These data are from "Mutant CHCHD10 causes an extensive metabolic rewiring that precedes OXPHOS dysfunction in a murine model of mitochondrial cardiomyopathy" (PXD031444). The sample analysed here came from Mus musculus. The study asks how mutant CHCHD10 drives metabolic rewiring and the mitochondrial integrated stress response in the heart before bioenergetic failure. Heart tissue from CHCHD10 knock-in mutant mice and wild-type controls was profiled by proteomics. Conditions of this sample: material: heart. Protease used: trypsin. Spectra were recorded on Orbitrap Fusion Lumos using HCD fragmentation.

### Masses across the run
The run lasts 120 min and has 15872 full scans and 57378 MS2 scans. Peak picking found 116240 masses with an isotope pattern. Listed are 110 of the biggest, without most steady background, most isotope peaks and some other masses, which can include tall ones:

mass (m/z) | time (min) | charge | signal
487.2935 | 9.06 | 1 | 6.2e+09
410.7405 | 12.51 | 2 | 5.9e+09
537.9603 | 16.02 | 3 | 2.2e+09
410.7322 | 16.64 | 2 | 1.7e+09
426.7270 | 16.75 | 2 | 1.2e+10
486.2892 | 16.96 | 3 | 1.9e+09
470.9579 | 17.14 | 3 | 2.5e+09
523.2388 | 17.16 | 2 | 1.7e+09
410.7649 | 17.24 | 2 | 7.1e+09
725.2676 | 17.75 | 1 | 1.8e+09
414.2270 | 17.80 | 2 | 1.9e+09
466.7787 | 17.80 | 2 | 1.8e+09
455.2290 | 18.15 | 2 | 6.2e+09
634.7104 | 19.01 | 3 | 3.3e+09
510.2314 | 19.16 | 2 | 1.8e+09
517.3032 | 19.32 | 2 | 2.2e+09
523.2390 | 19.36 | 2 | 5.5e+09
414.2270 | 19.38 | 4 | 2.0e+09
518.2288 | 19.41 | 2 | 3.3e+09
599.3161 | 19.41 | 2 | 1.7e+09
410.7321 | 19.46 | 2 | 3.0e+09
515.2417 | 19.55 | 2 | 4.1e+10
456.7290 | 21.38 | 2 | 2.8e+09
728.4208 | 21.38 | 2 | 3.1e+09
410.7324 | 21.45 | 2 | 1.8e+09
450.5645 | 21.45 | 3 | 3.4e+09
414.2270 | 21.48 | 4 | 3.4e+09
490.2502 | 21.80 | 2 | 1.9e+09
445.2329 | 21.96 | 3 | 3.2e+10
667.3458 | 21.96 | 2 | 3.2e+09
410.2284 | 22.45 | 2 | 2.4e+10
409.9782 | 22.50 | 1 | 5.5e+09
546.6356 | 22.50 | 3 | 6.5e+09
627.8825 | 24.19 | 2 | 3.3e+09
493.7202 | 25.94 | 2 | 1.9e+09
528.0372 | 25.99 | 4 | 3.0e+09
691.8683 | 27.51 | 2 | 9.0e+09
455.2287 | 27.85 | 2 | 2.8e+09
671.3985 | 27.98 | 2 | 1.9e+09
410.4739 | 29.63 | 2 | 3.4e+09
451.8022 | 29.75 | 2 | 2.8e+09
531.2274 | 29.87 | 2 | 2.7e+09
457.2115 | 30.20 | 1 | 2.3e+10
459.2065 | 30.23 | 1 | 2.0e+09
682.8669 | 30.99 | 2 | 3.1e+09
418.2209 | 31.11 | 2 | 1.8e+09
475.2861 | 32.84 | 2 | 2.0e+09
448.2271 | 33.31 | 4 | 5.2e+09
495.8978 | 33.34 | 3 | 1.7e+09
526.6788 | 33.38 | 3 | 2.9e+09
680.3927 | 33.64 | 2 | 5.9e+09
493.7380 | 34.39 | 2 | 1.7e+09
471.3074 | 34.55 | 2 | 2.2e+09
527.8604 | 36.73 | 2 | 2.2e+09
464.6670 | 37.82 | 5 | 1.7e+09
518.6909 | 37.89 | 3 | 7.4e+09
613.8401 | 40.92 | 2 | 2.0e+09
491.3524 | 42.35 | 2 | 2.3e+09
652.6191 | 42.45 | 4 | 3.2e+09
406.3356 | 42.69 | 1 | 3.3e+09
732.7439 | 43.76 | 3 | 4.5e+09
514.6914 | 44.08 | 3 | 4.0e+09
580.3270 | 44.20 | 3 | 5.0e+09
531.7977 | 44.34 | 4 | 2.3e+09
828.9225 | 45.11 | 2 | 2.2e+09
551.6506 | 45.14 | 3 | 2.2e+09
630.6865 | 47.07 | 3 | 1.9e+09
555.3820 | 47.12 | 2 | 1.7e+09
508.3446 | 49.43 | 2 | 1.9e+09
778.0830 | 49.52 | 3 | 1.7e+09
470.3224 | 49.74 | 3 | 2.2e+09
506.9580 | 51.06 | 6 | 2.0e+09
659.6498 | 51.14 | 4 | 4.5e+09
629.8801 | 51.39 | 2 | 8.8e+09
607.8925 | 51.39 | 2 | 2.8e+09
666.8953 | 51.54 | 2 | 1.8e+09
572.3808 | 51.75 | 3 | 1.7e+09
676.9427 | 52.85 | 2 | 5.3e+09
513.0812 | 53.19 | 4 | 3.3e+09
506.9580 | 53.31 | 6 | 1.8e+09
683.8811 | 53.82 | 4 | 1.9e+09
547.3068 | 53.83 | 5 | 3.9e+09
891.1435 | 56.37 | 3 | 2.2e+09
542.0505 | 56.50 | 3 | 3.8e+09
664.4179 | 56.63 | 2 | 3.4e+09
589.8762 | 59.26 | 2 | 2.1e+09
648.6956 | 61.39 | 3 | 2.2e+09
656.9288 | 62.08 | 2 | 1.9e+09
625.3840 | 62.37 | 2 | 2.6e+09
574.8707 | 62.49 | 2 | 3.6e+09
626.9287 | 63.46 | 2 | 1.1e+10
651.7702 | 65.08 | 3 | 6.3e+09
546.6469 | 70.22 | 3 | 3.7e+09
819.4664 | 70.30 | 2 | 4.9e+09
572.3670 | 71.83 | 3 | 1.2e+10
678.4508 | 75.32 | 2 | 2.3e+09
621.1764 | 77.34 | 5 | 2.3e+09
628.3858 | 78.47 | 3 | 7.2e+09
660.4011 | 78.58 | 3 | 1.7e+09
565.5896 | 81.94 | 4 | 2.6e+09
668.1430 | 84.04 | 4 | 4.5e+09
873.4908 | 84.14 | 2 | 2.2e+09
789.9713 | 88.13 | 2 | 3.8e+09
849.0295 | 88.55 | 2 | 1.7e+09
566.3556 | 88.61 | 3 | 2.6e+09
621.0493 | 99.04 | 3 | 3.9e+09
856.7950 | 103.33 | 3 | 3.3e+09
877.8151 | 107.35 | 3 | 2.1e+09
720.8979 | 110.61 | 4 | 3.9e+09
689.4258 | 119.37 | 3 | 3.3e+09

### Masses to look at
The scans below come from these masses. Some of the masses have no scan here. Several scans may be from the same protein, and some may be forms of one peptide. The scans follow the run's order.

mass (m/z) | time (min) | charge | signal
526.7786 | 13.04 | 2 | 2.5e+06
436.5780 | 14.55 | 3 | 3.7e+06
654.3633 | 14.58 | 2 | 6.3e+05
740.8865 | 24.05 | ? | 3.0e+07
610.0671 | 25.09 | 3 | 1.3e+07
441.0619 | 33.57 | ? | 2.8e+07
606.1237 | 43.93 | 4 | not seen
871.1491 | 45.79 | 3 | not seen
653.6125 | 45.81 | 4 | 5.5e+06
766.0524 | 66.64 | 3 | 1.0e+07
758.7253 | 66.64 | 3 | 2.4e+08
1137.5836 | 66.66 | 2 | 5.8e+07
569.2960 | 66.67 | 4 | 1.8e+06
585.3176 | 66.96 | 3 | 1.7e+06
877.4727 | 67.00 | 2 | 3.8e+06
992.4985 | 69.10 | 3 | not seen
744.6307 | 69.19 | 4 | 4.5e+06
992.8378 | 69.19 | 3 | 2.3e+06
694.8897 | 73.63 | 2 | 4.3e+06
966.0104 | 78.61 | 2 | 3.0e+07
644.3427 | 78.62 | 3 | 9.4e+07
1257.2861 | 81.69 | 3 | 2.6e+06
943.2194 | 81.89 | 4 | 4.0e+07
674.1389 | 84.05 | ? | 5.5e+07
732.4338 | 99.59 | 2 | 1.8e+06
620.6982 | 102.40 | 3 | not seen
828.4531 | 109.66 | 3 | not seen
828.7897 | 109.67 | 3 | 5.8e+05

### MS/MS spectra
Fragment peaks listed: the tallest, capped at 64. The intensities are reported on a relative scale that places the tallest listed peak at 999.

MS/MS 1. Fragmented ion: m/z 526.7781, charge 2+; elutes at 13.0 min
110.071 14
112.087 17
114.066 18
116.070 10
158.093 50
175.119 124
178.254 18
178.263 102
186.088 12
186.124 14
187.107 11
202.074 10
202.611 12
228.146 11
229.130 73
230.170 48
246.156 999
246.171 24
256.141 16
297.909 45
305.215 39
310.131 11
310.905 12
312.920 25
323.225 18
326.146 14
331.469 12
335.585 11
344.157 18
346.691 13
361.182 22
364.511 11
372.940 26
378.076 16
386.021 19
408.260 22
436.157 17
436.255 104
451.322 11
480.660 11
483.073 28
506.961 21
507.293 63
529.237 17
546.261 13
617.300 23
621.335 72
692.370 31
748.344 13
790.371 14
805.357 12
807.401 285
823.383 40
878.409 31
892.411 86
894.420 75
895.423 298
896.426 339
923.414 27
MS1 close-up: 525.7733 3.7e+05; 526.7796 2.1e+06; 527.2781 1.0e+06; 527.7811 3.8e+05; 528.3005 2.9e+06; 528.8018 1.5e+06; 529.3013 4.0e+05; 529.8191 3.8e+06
Leading candidate: (+304.21)-MANADAR, probability 0.99
Protein: Procollagen-lysine,2-oxoglutarate 5-dioxygenase 1 (Plod1, Q9R0E2)
Fragment matches:
  112.087 immonium R-NH3
  158.093 y1-NH3
  175.119 y1
  186.088 internal-AN
  228.146 y2-H2O
  229.130 y2-NH3
  246.156 y2
  305.215 whole tag
  344.157 y3-NH3
  361.182 y3
  408.260 a1
  436.255 b1
  507.293 b2
  529.237 y5-NH3
  546.261 y5
  617.300 y6
  621.335 b3
  692.370 b4
  790.371 b5-NH3
  807.401 b5

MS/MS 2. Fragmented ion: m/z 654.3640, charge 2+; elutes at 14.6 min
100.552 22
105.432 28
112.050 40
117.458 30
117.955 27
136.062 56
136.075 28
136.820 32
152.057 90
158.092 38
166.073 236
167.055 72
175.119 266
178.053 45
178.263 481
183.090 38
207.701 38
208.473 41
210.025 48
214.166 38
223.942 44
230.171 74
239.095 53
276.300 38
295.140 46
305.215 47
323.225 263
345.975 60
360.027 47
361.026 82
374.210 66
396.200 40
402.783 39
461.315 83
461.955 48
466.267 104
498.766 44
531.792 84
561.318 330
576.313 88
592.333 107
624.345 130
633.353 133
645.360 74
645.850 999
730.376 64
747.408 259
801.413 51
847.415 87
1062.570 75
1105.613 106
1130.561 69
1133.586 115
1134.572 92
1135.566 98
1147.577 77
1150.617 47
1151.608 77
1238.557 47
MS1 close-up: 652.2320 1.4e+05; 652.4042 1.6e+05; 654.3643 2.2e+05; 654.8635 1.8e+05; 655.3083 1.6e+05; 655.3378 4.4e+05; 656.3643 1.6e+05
Leading candidate: (+304.21)-RGNDAIMAR, probability 0.90
Protein: Cytoplasmic aconitate hydratase (Aco1, P28271)
Fragment matches:
  158.092 y1-NH3
  175.119 y1
  305.215 whole tag
  374.210 b4++
  461.315 b1
  466.267 b6++
  531.792 b7++
  561.318 y5
  645.360 precursor-H2O++
  645.850 precursor-NH3++
  730.376 b4-NH3
  747.408 b4
  801.413 b5-NH3
  847.415 y8
  1062.570 b7

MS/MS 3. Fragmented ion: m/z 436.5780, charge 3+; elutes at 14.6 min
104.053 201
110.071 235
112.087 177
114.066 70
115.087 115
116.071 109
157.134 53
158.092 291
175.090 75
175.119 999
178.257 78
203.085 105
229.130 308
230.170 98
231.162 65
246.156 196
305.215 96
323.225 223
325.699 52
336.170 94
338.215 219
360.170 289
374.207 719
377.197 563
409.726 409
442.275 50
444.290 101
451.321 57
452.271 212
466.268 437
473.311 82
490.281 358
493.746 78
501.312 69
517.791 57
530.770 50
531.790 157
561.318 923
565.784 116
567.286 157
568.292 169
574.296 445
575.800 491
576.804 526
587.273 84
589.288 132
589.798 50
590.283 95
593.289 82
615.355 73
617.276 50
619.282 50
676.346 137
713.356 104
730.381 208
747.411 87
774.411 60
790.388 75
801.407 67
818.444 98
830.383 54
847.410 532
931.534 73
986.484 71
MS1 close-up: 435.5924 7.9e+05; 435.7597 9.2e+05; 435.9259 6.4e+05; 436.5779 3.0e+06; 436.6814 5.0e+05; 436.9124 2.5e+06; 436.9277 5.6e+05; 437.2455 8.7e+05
Same neutral mass as scan 2, at another charge and at about the same time. Shared peaks include that scan's b4, b4++, b6++, b7++, y1, y5 and y8.
Leading candidate: (+304.21)-RGNDAIMAR, probability 0.99
Protein: Cytoplasmic aconitate hydratase (Aco1, P28271)
Fragment matches:
  104.053 immonium M
  112.087 immonium R-NH3
  158.092 y1-NH3
  175.090 internal-MA-CO
  175.119 y1
  203.085 internal-MA
  229.130 y2-NH3
  231.162 b1++
  246.156 y2
  305.215 whole tag
  360.170 y3-NH3
  374.207 b4++
  377.197 y3
  409.726 b5++
  466.268 b6++
  490.281 y4
  501.312 b2-NH3
  531.790 b7++
  561.318 y5
  615.355 b3-NH3
  676.346 y6
  730.381 b4-NH3
  747.411 b4
  790.388 y7
  818.444 b5
  830.383 y8-NH3
  847.410 y8
  931.534 b6

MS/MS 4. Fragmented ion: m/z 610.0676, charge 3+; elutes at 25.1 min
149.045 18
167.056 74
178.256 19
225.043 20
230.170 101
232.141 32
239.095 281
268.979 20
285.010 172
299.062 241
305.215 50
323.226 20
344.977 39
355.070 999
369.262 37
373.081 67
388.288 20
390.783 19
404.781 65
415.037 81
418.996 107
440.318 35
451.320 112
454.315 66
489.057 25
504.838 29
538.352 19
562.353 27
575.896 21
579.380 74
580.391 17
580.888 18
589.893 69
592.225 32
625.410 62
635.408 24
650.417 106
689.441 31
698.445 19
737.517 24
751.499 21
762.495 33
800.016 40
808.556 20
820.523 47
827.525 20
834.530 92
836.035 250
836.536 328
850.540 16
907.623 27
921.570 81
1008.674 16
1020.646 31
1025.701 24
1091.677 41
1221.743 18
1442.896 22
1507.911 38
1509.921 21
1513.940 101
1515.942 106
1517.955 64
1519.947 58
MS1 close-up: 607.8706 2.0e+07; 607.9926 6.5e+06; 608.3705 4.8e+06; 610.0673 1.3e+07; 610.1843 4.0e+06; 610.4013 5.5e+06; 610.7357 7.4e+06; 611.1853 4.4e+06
Leading candidate: (+304.21)-K(+304.21)AVTK(+42.01)AQK(+304.21), probability 0.90
Protein: Histone H2B type 1-C/E/G (H2bc4, Q6ZWY9) (or a close relative)
Fragment matches:
  305.215 whole tag
  369.262 b1++
  404.781 b2++
  451.320 y1
  454.315 b3++
  504.838 b4++
  562.353 y2-NH3
  579.380 y2
  580.888 b5-H2O++
  589.893 b5++
  625.410 b6++
  650.417 y3
  689.441 b7++
  737.517 b1
  808.556 b2
  820.523 y4
  907.623 b3
  921.570 y5
  1008.674 b4
  1020.646 y6
  1091.677 y7

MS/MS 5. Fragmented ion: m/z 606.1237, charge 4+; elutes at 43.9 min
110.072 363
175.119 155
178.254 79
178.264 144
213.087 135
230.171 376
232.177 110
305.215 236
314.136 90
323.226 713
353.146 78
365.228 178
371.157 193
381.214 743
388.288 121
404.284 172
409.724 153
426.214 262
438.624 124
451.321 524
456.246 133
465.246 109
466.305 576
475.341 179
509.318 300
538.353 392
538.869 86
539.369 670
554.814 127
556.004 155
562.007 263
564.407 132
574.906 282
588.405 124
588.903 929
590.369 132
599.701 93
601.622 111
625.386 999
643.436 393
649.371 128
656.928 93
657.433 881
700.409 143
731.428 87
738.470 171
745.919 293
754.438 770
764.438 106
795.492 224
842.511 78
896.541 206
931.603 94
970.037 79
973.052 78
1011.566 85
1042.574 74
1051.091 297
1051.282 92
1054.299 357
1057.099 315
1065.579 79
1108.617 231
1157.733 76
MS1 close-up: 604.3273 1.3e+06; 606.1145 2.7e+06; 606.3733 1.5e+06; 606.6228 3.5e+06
Leading candidate: (+304.21)-VLK(+304.21)QVHPDTGISSK(+304.21), probability 0.99
Protein: Histone H2B type 1-C/E/G (H2bc4, Q6ZWY9) (or a close relative)
Fragment matches:
  110.072 immonium H
  213.087 internal-PD
  305.215 whole tag
  314.136 internal-PDT
  371.157 internal-PDTG
  404.284 b1
  438.624 b6+++
  451.321 y1
  475.341 b3++
  509.318 b8+++
  538.353 y2
  539.369 b4++
  554.814 y8++
  562.007 b10+++
  588.903 b5++
  599.701 b11+++
  601.622 precursor-H2O++++
  625.386 y3
  657.433 b6++
  738.470 y4
  795.492 y5
  842.511 b10++
  896.541 y6
  1011.566 y7
  1108.617 y8

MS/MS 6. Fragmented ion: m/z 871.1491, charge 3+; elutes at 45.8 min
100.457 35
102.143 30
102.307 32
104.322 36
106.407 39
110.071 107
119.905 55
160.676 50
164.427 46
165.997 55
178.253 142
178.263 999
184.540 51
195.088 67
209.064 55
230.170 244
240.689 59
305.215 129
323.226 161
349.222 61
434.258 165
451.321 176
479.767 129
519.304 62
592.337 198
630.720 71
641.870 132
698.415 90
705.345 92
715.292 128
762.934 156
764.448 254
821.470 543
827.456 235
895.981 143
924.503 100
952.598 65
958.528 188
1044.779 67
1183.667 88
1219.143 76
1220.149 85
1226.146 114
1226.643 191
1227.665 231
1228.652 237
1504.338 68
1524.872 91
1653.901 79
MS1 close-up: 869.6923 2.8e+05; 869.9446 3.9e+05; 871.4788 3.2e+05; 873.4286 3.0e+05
Leading candidate: (+304.21)-EMAK(+304.21)DVIEEHGPSEK(+304.21), probability 0.99
Protein: RNA-binding protein FXR1 (Fxr1, Q61584)
Fragment matches:
  110.071 immonium H
  195.088 internal-HG
  305.215 whole tag
  434.258 b1
  451.321 y1
  479.767 y6++
  592.337 b5++
  641.870 b6++
  698.415 b7++
  762.934 b8++
  764.448 y4
  821.470 y5
  827.456 b9++
  895.981 b10++
  924.503 b11++
  958.528 y6
  1183.667 b5
  1524.872 b8
  1653.901 b9

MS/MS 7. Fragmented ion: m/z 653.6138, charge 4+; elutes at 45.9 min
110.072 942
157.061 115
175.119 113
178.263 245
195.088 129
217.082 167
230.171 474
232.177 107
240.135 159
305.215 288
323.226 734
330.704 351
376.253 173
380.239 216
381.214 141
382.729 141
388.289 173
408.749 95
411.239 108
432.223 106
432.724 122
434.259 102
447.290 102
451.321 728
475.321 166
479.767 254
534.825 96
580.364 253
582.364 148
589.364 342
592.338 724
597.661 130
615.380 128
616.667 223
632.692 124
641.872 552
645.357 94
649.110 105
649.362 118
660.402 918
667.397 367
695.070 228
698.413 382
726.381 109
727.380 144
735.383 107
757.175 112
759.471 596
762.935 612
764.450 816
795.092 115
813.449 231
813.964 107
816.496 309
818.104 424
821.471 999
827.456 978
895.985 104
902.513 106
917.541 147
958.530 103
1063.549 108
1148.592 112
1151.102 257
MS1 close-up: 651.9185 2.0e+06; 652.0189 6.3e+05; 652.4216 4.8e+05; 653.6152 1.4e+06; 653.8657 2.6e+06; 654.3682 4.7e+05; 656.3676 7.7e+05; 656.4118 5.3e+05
The same neutral mass as scan 6, in a different charge state and at about the same time. Shared peaks include scan 6's b8++, b9++, b10++, y1, y4, y5, y6 and y6++.
Leading candidate: (+304.21)-EMAK(+304.21)DVIEEHGPSEK(+304.21), probability 0.99
Protein: RNA-binding protein FXR1 (Fxr1, Q61584)
Fragment matches:
  110.072 immonium H
  195.088 internal-HG
  217.082 internal-SE
  305.215 whole tag
  382.729 y4++
  411.239 y5++
  434.259 b1
  451.321 y1
  479.767 y6++
  534.825 b4++
  580.364 y2
  592.338 b5++
  597.661 b10+++
  616.667 b11+++
  641.872 b6++
  649.110 precursor-H2O++++
  649.362 precursor-NH3++++
  667.397 y3
  698.413 b7++
  762.935 b8++
  764.450 y4
  821.471 y5
  827.456 b9++
  895.985 b10++
  958.530 y6

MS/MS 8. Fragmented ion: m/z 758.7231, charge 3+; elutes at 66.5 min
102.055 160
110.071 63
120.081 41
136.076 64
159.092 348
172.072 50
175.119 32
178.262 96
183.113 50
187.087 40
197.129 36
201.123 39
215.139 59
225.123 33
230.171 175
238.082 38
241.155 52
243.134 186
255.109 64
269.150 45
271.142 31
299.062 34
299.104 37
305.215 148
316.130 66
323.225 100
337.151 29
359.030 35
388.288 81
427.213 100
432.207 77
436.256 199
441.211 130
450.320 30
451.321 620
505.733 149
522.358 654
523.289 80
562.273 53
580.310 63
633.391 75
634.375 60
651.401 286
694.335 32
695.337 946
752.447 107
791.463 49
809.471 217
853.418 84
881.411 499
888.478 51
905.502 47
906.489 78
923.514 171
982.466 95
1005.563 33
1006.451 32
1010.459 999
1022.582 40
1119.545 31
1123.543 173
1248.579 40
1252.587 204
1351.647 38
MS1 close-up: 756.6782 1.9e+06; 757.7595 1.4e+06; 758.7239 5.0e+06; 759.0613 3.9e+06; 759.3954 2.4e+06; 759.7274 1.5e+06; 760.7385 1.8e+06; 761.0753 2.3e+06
Leading candidate: (+304.21)-MSGDWELEVNGTEAK(+304.21), probability 0.99
Protein: Complement component 1 Q subcomponent-binding protein, mitochondrial (C1qbp, Q8R5L1)
Fragment matches:
  102.055 immonium E
  159.092 immonium W
  172.072 internal-NG
  215.139 internal-EL-CO
  225.123 internal-EL-H2O
  243.134 internal-EL
  271.142 internal-VNG
  305.215 whole tag
  316.130 internal-WE
  436.256 b1
  451.321 y1
  522.358 y2
  523.289 b2
  580.310 b3
  633.391 y3-H2O
  634.375 y3-NH3
  651.401 y3
  695.337 b4
  752.447 y4
  791.463 y5-H2O
  809.471 y5
  853.418 a5
  881.411 b5
  905.502 y6-H2O
  906.489 y6-NH3
  923.514 y6
  982.466 a6
  1005.563 y7-NH3
  1010.459 b6
  1022.582 y7
  1123.543 b7
  1252.587 b8
  1351.647 b9

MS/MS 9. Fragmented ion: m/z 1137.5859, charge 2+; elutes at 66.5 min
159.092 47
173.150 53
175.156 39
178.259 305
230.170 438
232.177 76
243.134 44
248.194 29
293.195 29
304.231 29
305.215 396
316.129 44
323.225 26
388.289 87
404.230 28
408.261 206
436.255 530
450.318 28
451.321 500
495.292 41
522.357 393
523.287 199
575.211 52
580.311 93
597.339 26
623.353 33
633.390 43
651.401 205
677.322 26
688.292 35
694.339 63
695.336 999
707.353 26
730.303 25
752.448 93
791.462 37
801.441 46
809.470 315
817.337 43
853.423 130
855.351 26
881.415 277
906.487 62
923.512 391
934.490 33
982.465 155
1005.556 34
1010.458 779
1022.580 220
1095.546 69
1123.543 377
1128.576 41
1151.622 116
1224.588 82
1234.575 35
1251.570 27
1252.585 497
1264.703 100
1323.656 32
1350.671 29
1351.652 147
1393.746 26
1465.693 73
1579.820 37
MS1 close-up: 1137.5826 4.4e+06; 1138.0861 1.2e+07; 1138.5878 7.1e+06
The same neutral mass as scan 8, in a different charge state and at about the same time. Recurring here: that scan's b9, y1, y2, y3, y4, y5, y6 and y7.
Leading candidate: (+304.21)-MSGDWELEVNGTEAK(+304.21), probability 0.99
Protein: Complement component 1 Q subcomponent-binding protein, mitochondrial (C1qbp, Q8R5L1)
Fragment matches:
  159.092 immonium W
  243.134 internal-EL
  305.215 whole tag
  316.129 internal-WE
  408.261 a1
  436.255 b1
  451.321 y1
  495.292 a2
  522.357 y2
  523.287 b2
  580.311 b3
  633.390 y3-H2O
  651.401 y3
  677.322 b4-H2O
  695.336 b4
  752.448 y4
  791.462 y5-H2O
  809.470 y5
  853.423 a5
  881.415 b5
  906.487 y6-NH3
  923.512 y6
  982.465 a6
  1005.556 y7-NH3
  1010.458 b6
  1022.580 y7
  1095.546 a7
  1123.543 b7
  1128.576 precursor-H2O++
  1151.622 y8
  1224.588 a8
  1234.575 b8-H2O
  1252.585 b8
  1264.703 y9
  1323.656 a9
  1351.652 b9
  1393.746 y10
  1465.693 b10
  1579.820 y11

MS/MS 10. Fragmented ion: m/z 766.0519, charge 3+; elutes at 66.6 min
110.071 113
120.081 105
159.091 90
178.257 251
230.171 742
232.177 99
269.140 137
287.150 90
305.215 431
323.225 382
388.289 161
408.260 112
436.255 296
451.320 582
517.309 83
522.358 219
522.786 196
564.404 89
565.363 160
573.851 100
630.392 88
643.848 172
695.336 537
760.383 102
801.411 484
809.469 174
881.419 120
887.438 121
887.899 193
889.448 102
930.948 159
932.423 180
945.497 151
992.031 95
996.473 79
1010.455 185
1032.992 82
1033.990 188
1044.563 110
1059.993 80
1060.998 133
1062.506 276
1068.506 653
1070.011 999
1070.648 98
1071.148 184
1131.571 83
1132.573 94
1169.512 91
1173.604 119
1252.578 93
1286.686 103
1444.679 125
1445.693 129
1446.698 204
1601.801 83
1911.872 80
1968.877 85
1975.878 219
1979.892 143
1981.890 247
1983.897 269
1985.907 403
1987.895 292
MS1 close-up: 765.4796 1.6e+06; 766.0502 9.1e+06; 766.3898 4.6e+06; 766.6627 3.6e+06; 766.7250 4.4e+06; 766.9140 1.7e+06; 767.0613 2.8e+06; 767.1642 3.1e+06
Leading candidate: not identified

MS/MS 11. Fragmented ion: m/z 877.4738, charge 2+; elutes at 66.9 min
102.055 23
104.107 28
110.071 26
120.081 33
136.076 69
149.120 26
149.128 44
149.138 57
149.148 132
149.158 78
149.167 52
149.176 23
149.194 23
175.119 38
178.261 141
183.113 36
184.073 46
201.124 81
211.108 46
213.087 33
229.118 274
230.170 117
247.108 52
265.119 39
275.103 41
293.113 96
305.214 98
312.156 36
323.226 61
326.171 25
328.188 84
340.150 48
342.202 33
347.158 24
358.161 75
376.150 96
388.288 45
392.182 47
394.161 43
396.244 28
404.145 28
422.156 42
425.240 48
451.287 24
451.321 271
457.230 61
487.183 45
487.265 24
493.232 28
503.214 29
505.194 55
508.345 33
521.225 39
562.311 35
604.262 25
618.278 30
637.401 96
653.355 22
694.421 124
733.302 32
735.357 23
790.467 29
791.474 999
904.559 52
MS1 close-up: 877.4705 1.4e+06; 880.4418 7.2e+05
Leading candidate: VEVEYETLPGWK(+304.21), probability 0.99
Protein: Adenylosuccinate synthetase isozyme 1 (Adss1, P28650)
Fragment matches:
  102.055 immonium E
  136.076 immonium Y
  201.124 a2
  211.108 b2-H2O
  229.118 b2
  265.119 internal-EY-CO
  275.103 internal-EY-H2O
  293.113 internal-EY
  305.214 whole tag
  328.188 b3
  340.150 internal-EVE-H2O
  358.161 internal-EVE
  376.150 internal-YET-H2O
  392.182 internal-VEY
  394.161 internal-YET
  404.145 internal-EYE-H2O
  422.156 internal-EYE
  451.321 y1
  457.230 b4
  521.225 internal-EVEY
  637.401 y2
  694.421 y3
  791.474 y4
  904.559 y5

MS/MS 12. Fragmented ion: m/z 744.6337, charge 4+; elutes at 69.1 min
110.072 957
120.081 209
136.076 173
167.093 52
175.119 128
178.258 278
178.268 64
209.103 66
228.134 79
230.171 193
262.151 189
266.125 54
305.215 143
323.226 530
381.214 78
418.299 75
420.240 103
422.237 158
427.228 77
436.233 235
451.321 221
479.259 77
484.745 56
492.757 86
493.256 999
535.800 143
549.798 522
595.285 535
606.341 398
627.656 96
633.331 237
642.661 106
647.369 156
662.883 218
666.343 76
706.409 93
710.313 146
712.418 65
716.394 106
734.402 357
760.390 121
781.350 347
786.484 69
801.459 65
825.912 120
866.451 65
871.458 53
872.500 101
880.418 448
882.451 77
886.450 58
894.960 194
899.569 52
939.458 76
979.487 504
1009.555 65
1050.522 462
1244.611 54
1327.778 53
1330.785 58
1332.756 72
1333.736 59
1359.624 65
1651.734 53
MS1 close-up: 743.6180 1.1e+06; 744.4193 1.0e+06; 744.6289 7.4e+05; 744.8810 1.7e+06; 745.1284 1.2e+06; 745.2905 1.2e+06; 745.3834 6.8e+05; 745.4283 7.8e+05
Leading candidate: (+304.21)-DLNSHNILLYEDGHAVVADFGESR, probability 0.90
Protein: Serine/threonine-protein kinase TNNI3K (Tnni3k, Q5GIG6)
Fragment matches:
  110.072 immonium H
  120.081 immonium F
  136.076 immonium Y
  175.119 y1
  209.103 internal-HA
  228.134 internal-LN
  262.151 y2
  266.125 internal-GHA
  305.215 whole tag
  420.240 b1
  427.228 b5-H2O++
  436.233 b5++
  484.745 b6-NH3++
  493.256 b6++
  549.798 b7++
  595.285 y5
  606.341 b8++
  642.661 b14+++
  647.369 b3
  662.883 b9++
  666.343 b15+++
  706.409 a4
  710.313 y6
  716.394 b4-H2O
  734.402 b4
  781.350 y7
  866.451 b12++
  871.458 b5
  880.418 y8
  886.450 b13-NH3++
  894.960 b13++
  939.458 y17++
  979.487 y9
  1050.522 y10
  1244.611 y12
  1359.624 y13
  1651.734 y15

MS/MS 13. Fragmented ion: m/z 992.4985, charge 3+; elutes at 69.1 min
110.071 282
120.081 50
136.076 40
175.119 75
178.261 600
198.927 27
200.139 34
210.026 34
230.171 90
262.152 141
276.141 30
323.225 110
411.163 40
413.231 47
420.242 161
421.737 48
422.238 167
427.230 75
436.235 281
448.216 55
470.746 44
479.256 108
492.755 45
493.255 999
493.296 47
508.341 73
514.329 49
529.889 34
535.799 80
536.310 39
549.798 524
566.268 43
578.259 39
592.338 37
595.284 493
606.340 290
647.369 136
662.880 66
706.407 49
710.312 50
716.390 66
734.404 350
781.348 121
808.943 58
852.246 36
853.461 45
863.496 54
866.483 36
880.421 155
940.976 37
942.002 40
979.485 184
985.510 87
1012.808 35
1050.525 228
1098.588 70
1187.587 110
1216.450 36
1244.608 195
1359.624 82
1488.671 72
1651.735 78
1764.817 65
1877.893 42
Same neutral mass as scan 12, at another charge and at about the same time. The peaks in common include scan 12's y6, y7, y8, y9, y10, y12, y13 and y15.
Leading candidate: (+304.21)-DLNSHNILLYEDGHAVVADFGESR, probability 0.99
Protein: Serine/threonine-protein kinase TNNI3K (Tnni3k, Q5GIG6)
Fragment matches:
  110.071 immonium H
  120.081 immonium F
  136.076 immonium Y
  175.119 y1
  262.152 y2
  420.242 b1
  427.230 b5-H2O++
  436.235 b5++
  448.216 y4
  493.255 b6++
  549.798 b7++
  578.259 y5-NH3
  595.284 y5
  606.340 b8++
  647.369 b3
  662.880 b9++
  706.407 a4
  710.312 y6
  716.390 b4-H2O
  734.404 b4
  781.348 y7
  808.943 b11++
  880.421 y8
  979.485 y9
  985.510 b6
  1050.525 y10
  1098.588 b7
  1187.587 y11
  1244.608 y12
  1359.624 y13
  1488.671 y14
  1651.735 y15
  1764.817 y16
  1877.893 y17

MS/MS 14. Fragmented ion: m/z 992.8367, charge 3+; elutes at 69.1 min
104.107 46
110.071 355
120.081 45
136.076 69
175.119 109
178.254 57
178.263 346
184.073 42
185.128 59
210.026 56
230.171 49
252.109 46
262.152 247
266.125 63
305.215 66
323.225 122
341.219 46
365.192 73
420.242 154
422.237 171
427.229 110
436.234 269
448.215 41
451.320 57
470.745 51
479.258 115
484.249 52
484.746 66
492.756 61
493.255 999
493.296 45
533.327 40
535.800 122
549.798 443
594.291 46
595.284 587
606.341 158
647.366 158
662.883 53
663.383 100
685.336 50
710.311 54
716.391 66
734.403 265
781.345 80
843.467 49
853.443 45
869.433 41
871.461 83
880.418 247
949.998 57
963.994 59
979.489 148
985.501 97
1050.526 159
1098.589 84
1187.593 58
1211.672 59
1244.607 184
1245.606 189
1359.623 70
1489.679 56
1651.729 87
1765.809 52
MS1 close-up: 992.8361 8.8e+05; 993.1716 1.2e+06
Leading candidate: (+304.21)-DLNSHNILLYEDGHAVVADFGESR at M+1, probability 0.99
Protein: Serine/threonine-protein kinase TNNI3K (Tnni3k, Q5GIG6)
Fragment matches:
  110.071 immonium H
  120.081 immonium F
  136.076 immonium Y
  175.119 y1
  252.109 internal-HN
  262.152 y2
  266.125 internal-GHA
  305.215 whole tag
  341.219 internal-NIL
  365.192 internal-HNI
  420.242 b1
  427.229 b5-H2O++
  436.234 b5++
  448.215 y4
  484.249 b6-H2O++
  484.746 b6-NH3++
  493.255 b6++
  533.327 b2
  549.798 b7++
  594.291 y11++
  595.284 y5
  606.341 b8++
  647.366 b3
  662.883 b9++
  663.383 b9++ isotope
  710.311 y6
  716.391 b4-H2O
  734.403 b4
  781.345 y7
  843.467 a5
  853.443 b5-H2O
  871.461 b5
  880.418 y8
  979.489 y9
  985.501 b6
  1050.526 y10
  1098.589 b7
  1187.593 y11
  1211.672 b8
  1244.607 y12
  1245.606 y12 isotope
  1359.623 y13
  1651.729 y15

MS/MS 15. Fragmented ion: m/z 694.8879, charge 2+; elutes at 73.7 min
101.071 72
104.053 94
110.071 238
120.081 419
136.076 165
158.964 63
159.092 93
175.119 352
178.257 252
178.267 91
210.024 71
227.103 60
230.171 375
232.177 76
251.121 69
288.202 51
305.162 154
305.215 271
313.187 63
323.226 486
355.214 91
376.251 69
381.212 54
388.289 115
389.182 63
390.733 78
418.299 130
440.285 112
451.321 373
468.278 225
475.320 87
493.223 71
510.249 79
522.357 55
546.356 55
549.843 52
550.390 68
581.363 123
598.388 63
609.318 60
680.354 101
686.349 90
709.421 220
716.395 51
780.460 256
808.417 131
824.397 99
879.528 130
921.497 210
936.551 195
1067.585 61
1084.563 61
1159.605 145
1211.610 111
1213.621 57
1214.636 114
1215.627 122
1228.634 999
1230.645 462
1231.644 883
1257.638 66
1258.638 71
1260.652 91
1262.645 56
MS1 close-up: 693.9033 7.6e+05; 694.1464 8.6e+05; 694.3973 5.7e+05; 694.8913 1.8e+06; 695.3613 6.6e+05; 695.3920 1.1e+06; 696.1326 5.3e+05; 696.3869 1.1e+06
Leading candidate: (+304.21)-YLQAVGMFR, probability 0.99
Protein: Cytoplasmic aconitate hydratase (Aco1, P28271)
Fragment matches:
  101.071 immonium Q
  104.053 immonium M
  120.081 immonium F
  136.076 immonium Y
  175.119 y1
  305.162 y5++
  305.215 whole tag
  313.187 internal-LQA
  440.285 a1
  468.278 b1
  493.223 y4-NH3
  510.249 y4
  581.363 b2
  609.318 y5
  680.354 y6
  709.421 b3
  780.460 b4
  808.417 y7
  879.528 b5
  921.497 y8
  936.551 b6
  1067.585 b7

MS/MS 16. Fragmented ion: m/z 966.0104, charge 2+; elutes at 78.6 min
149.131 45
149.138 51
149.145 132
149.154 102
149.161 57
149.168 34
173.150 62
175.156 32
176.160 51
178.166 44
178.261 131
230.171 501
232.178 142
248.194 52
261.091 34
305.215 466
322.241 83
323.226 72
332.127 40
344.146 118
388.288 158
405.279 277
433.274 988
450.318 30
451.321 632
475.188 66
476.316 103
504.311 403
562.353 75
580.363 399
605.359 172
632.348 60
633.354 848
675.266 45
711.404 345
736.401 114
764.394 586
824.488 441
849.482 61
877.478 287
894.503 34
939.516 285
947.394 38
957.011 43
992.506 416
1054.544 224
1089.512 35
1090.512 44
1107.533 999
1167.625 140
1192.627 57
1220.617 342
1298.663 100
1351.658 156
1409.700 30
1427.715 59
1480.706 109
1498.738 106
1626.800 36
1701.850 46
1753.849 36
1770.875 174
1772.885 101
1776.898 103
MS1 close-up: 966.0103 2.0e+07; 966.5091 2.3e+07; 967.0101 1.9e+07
Leading candidate: (+304.21)-QAEMLDDLMEK(+304.21), probability 0.99
Protein: Adenylate kinase 2, mitochondrial (Ak2, Q9WTP6)
Fragment matches:
  261.091 internal-EM
  305.215 whole tag
  332.127 internal-AEM
  344.146 internal-LDD
  405.279 a1
  433.274 b1
  451.321 y1
  475.188 internal-MLDD
  476.316 a2
  504.311 b2
  562.353 y2-H2O
  580.363 y2
  605.359 a3
  633.354 b3
  711.404 y3
  736.401 a4
  764.394 b4
  824.488 y4
  849.482 a5
  877.478 b5
  939.516 y5
  957.011 precursor-H2O++
  992.506 b6
  1054.544 y6
  1090.512 b7-NH3
  1107.533 b7
  1167.625 y7
  1192.627 a8
  1220.617 b8
  1298.663 y8
  1351.658 b9
  1409.700 y9-H2O
  1427.715 y9
  1480.706 b10
  1498.738 y10

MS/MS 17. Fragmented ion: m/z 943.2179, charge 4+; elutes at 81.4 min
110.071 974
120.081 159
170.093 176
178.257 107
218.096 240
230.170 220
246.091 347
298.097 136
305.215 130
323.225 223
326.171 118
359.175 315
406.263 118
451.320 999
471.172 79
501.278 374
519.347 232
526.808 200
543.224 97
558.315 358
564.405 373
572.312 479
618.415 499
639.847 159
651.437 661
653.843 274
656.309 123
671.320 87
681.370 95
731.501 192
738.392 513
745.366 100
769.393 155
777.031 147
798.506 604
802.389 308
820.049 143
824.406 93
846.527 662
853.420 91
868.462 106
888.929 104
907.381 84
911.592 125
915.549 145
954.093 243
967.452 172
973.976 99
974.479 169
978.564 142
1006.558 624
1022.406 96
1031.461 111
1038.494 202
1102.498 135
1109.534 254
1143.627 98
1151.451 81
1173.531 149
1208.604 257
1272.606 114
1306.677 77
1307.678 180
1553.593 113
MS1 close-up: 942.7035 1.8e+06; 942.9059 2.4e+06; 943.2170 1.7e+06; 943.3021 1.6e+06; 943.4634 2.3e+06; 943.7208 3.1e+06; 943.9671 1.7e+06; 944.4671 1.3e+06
Leading candidate: (+304.21)-TLVLDC(+57.02)HYPEDEIGHEDEAESDIFSIK(+304.21), probability 0.99
Protein: Complement component 1 Q subcomponent-binding protein, mitochondrial (C1qbp, Q8R5L1)
Fragment matches:
  110.071 immonium H
  120.081 immonium F
  298.097 internal-C(+57.02)H
  305.215 whole tag
  406.263 b1
  451.320 y1
  471.172 internal-PEDE
  519.347 b2
  564.405 y2
  572.312 b7++
  618.415 b3
  651.437 y3
  653.843 b8++
  731.501 b4
  798.506 y4
  824.406 b11++
  846.527 b5
  888.929 b12++
  911.592 y5
  973.976 b14++
  974.479 b14++ isotope
  978.564 a6
  1006.558 b6
  1143.627 b7
  1306.677 b8

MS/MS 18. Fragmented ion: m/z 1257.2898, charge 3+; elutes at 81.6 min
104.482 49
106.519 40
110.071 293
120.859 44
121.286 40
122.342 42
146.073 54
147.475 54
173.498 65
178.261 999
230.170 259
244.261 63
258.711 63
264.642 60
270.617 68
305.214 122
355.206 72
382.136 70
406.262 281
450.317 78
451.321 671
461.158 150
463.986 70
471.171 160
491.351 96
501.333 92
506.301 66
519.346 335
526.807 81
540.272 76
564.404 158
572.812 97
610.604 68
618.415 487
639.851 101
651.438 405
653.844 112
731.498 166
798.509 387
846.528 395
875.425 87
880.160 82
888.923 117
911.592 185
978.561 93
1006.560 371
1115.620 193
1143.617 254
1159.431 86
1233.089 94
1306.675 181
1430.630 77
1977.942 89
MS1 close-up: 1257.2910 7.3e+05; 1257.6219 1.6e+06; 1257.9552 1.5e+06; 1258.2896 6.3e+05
Same neutral mass as scan 17, in a different charge state and at about the same time. Shared peaks include that scan's b8, b8++, b12++, y1, y2, y3, y4 and y5.
Leading candidate: (+304.21)-TLVLDC(+57.02)HYPEDEIGHEDEAESDIFSIK(+304.21), probability 0.99
Protein: Complement component 1 Q subcomponent-binding protein, mitochondrial (C1qbp, Q8R5L1)
Fragment matches:
  110.071 immonium H
  305.214 whole tag
  382.136 internal-HED
  406.262 b1
  451.321 y1
  461.158 internal-C(+57.02)HY
  471.171 internal-PEDE
  491.351 a2
  501.333 b2-H2O
  519.346 b2
  564.404 y2
  618.415 b3
  651.438 y3
  653.844 b8++
  731.498 b4
  798.509 y4
  846.528 b5
  888.923 b12++
  911.592 y5
  978.561 a6
  1006.560 b6
  1115.620 a7
  1143.617 b7
  1306.675 b8

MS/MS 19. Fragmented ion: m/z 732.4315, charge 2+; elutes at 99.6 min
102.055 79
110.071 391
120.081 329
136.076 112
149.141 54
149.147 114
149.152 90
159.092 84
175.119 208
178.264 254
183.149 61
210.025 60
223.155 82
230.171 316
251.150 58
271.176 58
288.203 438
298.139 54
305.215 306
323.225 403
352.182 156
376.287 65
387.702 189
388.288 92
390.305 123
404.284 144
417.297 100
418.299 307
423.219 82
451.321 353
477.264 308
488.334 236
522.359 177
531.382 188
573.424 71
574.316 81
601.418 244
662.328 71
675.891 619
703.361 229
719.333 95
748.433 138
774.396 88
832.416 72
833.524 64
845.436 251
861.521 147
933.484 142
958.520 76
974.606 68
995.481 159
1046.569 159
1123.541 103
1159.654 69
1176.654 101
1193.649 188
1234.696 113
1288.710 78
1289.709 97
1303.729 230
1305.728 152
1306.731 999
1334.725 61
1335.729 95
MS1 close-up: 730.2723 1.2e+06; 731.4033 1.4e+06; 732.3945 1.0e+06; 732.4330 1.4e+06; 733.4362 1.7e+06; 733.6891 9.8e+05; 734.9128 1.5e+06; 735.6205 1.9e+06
Leading candidate: (+304.21)-LLC(+57.02)GLLSDRL, probability 0.99
Protein: Macrophage migration inhibitory factor (Mif, P34884)
Fragment matches:
  271.176 y2-NH3
  288.203 y2
  305.215 whole tag
  390.305 a1
  418.299 b1
  531.382 b2
  748.433 b4
  833.524 a5
  861.521 b5
  933.484 y8
  974.606 b6
  1046.569 y9
  1176.654 b8

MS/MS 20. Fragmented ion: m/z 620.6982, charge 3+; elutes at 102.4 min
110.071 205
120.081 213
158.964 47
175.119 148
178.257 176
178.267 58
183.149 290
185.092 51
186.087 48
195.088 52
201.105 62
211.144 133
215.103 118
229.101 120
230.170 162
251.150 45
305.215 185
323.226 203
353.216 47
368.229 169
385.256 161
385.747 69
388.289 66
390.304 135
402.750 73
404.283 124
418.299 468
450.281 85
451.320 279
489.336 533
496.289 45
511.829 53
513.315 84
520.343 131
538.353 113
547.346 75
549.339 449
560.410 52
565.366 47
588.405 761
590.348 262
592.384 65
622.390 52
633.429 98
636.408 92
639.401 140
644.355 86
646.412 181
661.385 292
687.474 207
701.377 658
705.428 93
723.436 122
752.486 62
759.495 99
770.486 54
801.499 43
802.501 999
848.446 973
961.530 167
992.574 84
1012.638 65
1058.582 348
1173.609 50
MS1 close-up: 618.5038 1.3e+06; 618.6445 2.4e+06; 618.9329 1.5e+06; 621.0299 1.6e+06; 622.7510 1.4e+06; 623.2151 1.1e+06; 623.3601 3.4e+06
Leading candidate: (+304.21)-LAVVDPLFGMQPIR, probability 0.99
Protein: Asparagine synthetase [glutamine-hydrolyzing] (Asns, Q61024)
Fragment matches:
  120.081 immonium F
  175.119 y1
  183.149 internal-PL-CO
  211.144 internal-PL
  215.103 internal-VD
  305.215 whole tag
  368.229 y3-NH3
  385.256 y3
  390.304 a1
  418.299 b1
  489.336 b2
  496.289 y4-NH3
  513.315 y4
  560.410 a3
  588.405 b3
  644.355 y5
  687.474 b4
  701.377 y6
  802.501 b5
  848.446 y7
  961.530 y8
  1012.638 b7
  1058.582 y9
  1173.609 y10
Further peaks fit a co-eluting peptide: (+304.21)-FLASVSTVLTSK(+304.21) (3+, m/z 621.05): y1 451.320, y2 538.353, b2 565.366, b3 636.408, y3 639.401, b4 723.436, y4 752.486

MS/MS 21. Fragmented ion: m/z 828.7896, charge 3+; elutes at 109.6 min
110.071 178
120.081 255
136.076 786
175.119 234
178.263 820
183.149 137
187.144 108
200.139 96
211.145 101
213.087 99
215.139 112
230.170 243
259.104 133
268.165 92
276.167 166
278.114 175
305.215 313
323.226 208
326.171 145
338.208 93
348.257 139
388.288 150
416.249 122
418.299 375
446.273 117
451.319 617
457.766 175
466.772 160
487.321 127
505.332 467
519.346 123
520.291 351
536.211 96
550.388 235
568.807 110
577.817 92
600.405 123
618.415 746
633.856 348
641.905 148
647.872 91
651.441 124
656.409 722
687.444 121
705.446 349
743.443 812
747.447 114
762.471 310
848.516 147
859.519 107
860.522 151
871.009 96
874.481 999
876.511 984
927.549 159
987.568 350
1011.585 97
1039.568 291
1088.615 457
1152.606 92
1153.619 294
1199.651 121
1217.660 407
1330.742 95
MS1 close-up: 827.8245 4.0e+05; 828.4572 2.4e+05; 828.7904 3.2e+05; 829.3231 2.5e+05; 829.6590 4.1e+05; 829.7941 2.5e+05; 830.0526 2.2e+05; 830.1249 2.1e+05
Leading candidate: (+304.21)-LSISGNYNLETLMSPLGITR at M+1, probability 0.99
Protein: Alpha-1-antitrypsin 1-5 (Serpina1e, Q00898)
Fragment matches:
  136.076 immonium Y
  175.119 y1
  183.149 internal-PL-CO
  187.144 internal-TL-CO
  211.145 internal-PL
  215.139 internal-TL
  259.104 internal-SGN
  268.165 internal-PLG
  276.167 y2
  278.114 internal-NY
  305.215 whole tag
  418.299 b1
  446.273 y4
  487.321 b2-H2O
  505.332 b2
  600.405 b3-H2O
  618.415 b3
  656.409 y6
  687.444 b4-H2O
  705.446 b4
  743.443 y7
  762.471 b5
  848.516 a6
  874.481 y8
  876.511 b6
  987.568 y9
  1011.585 a7
  1039.568 b7
  1088.615 y10
  1153.619 b8
  1199.651 y11-H2O
  1217.660 y11
  1330.742 y12

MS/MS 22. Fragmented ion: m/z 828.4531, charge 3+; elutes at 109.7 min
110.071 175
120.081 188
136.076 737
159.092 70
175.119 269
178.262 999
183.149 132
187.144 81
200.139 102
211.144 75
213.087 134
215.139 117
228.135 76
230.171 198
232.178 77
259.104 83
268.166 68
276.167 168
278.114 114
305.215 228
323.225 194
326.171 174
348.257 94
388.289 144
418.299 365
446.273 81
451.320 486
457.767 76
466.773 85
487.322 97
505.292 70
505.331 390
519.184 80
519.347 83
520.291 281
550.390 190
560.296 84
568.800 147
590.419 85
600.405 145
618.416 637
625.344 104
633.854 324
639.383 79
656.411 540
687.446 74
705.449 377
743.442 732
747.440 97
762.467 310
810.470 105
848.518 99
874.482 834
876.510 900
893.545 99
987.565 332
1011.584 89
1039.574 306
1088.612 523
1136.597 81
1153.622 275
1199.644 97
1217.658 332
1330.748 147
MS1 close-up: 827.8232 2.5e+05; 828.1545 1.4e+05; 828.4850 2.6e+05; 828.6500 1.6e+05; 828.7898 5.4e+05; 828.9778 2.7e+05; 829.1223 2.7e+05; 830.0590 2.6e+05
Leading candidate: (+304.21)-LSISGNYNLETLMSPLGITR, probability 0.99
Protein: Alpha-1-antitrypsin 1-5 (Serpina1e, Q00898)
Fragment matches:
  136.076 immonium Y
  175.119 y1
  183.149 internal-PL-CO
  187.144 internal-TL-CO
  200.139 internal-NL-CO
  211.144 internal-PL
  215.139 internal-TL
  228.135 internal-NL
  259.104 internal-SGN
  268.166 internal-PLG
  276.167 y2
  278.114 internal-NY
  305.215 whole tag
  418.299 b1
  446.273 y4
  487.322 b2-H2O
  505.331 b2
  590.419 a3
  600.405 b3-H2O
  618.416 b3
  639.383 y6-NH3
  656.411 y6
  705.449 b4
  743.442 y7
  762.467 b5
  848.518 a6
  874.482 y8
  876.510 b6
  987.565 y9
  1011.584 a7
  1039.574 b7
  1088.612 y10
  1136.597 b8-NH3
  1153.622 b8
  1199.644 y11-H2O
  1217.658 y11
  1330.748 y12

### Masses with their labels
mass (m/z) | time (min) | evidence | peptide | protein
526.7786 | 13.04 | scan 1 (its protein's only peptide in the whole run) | (+304.21)-MANADAR | Plod1 (rests on one peptide)
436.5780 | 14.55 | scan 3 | (+304.21)-RGNDAIMAR | Aco1
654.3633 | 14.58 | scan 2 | (+304.21)-RGNDAIMAR | Aco1
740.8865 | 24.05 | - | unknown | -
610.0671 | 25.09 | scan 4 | (+304.21)-K(+304.21)AVTK(+42.01)AQK(+304.21) | H2bc4 (or a close relative)
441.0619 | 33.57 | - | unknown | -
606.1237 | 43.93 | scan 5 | (+304.21)-VLK(+304.21)QVHPDTGISSK(+304.21) | H2bc4 (or a close relative)
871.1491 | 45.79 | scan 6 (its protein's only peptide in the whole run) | (+304.21)-EMAK(+304.21)DVIEEHGPSEK(+304.21) | Fxr1 (rests on one peptide)
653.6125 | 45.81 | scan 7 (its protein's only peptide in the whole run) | (+304.21)-EMAK(+304.21)DVIEEHGPSEK(+304.21) | Fxr1 (rests on one peptide)
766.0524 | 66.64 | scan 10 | unknown | -
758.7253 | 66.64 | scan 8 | (+304.21)-MSGDWELEVNGTEAK(+304.21) | C1qbp
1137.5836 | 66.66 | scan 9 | (+304.21)-MSGDWELEVNGTEAK(+304.21) | C1qbp
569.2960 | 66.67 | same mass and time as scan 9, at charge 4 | (+304.21)-MSGDWELEVNGTEAK(+304.21) | C1qbp
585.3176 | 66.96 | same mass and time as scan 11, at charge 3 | VEVEYETLPGWK(+304.21) | Adss1
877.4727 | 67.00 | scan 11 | VEVEYETLPGWK(+304.21) | Adss1
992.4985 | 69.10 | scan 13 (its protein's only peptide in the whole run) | (+304.21)-DLNSHNILLYEDGHAVVADFGESR | Tnni3k (rests on one peptide)
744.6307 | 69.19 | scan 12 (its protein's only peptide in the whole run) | (+304.21)-DLNSHNILLYEDGHAVVADFGESR | Tnni3k (rests on one peptide)
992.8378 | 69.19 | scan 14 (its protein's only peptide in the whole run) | (+304.21)-DLNSHNILLYEDGHAVVADFGESR at M+1 | Tnni3k (rests on one peptide)
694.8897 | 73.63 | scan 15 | (+304.21)-YLQAVGMFR | Aco1
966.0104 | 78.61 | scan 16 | (+304.21)-QAEMLDDLMEK(+304.21) | Ak2
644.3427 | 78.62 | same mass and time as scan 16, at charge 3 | (+304.21)-QAEMLDDLMEK(+304.21) | Ak2
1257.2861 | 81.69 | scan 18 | (+304.21)-TLVLDC(+57.02)HYPEDEIGHEDEAESDIFSIK(+304.21) | C1qbp
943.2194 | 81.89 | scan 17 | (+304.21)-TLVLDC(+57.02)HYPEDEIGHEDEAESDIFSIK(+304.21) | C1qbp
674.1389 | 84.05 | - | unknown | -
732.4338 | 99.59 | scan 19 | (+304.21)-LLC(+57.02)GLLSDRL | Mif
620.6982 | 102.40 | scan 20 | (+304.21)-LAVVDPLFGMQPIR | Asns
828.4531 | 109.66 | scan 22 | (+304.21)-LSISGNYNLETLMSPLGITR | Serpina1e
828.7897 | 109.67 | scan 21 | (+304.21)-LSISGNYNLETLMSPLGITR at M+1 | Serpina1e

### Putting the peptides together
- Scans 2, 3 and 15: 2 peptides of Cytoplasmic aconitate hydratase (Aco1, P28271). These scans cover residues 336-344 and 713-721 of its 889 residues.
- Scans 4 and 5: 2 peptides of Histone H2B type 1-C/E/G (H2bc4, Q6ZWY9). These scans cover residues 17-24 and 45-58 of its 126 residues. Each could also come from a close relative.
- Scans 8, 9, 17 and 18: 2 peptides of Complement component 1 Q subcomponent-binding protein, mitochondrial (C1qbp, Q8R5L1). These scans cover residues 103-117 and 178-204 of its 279 residues.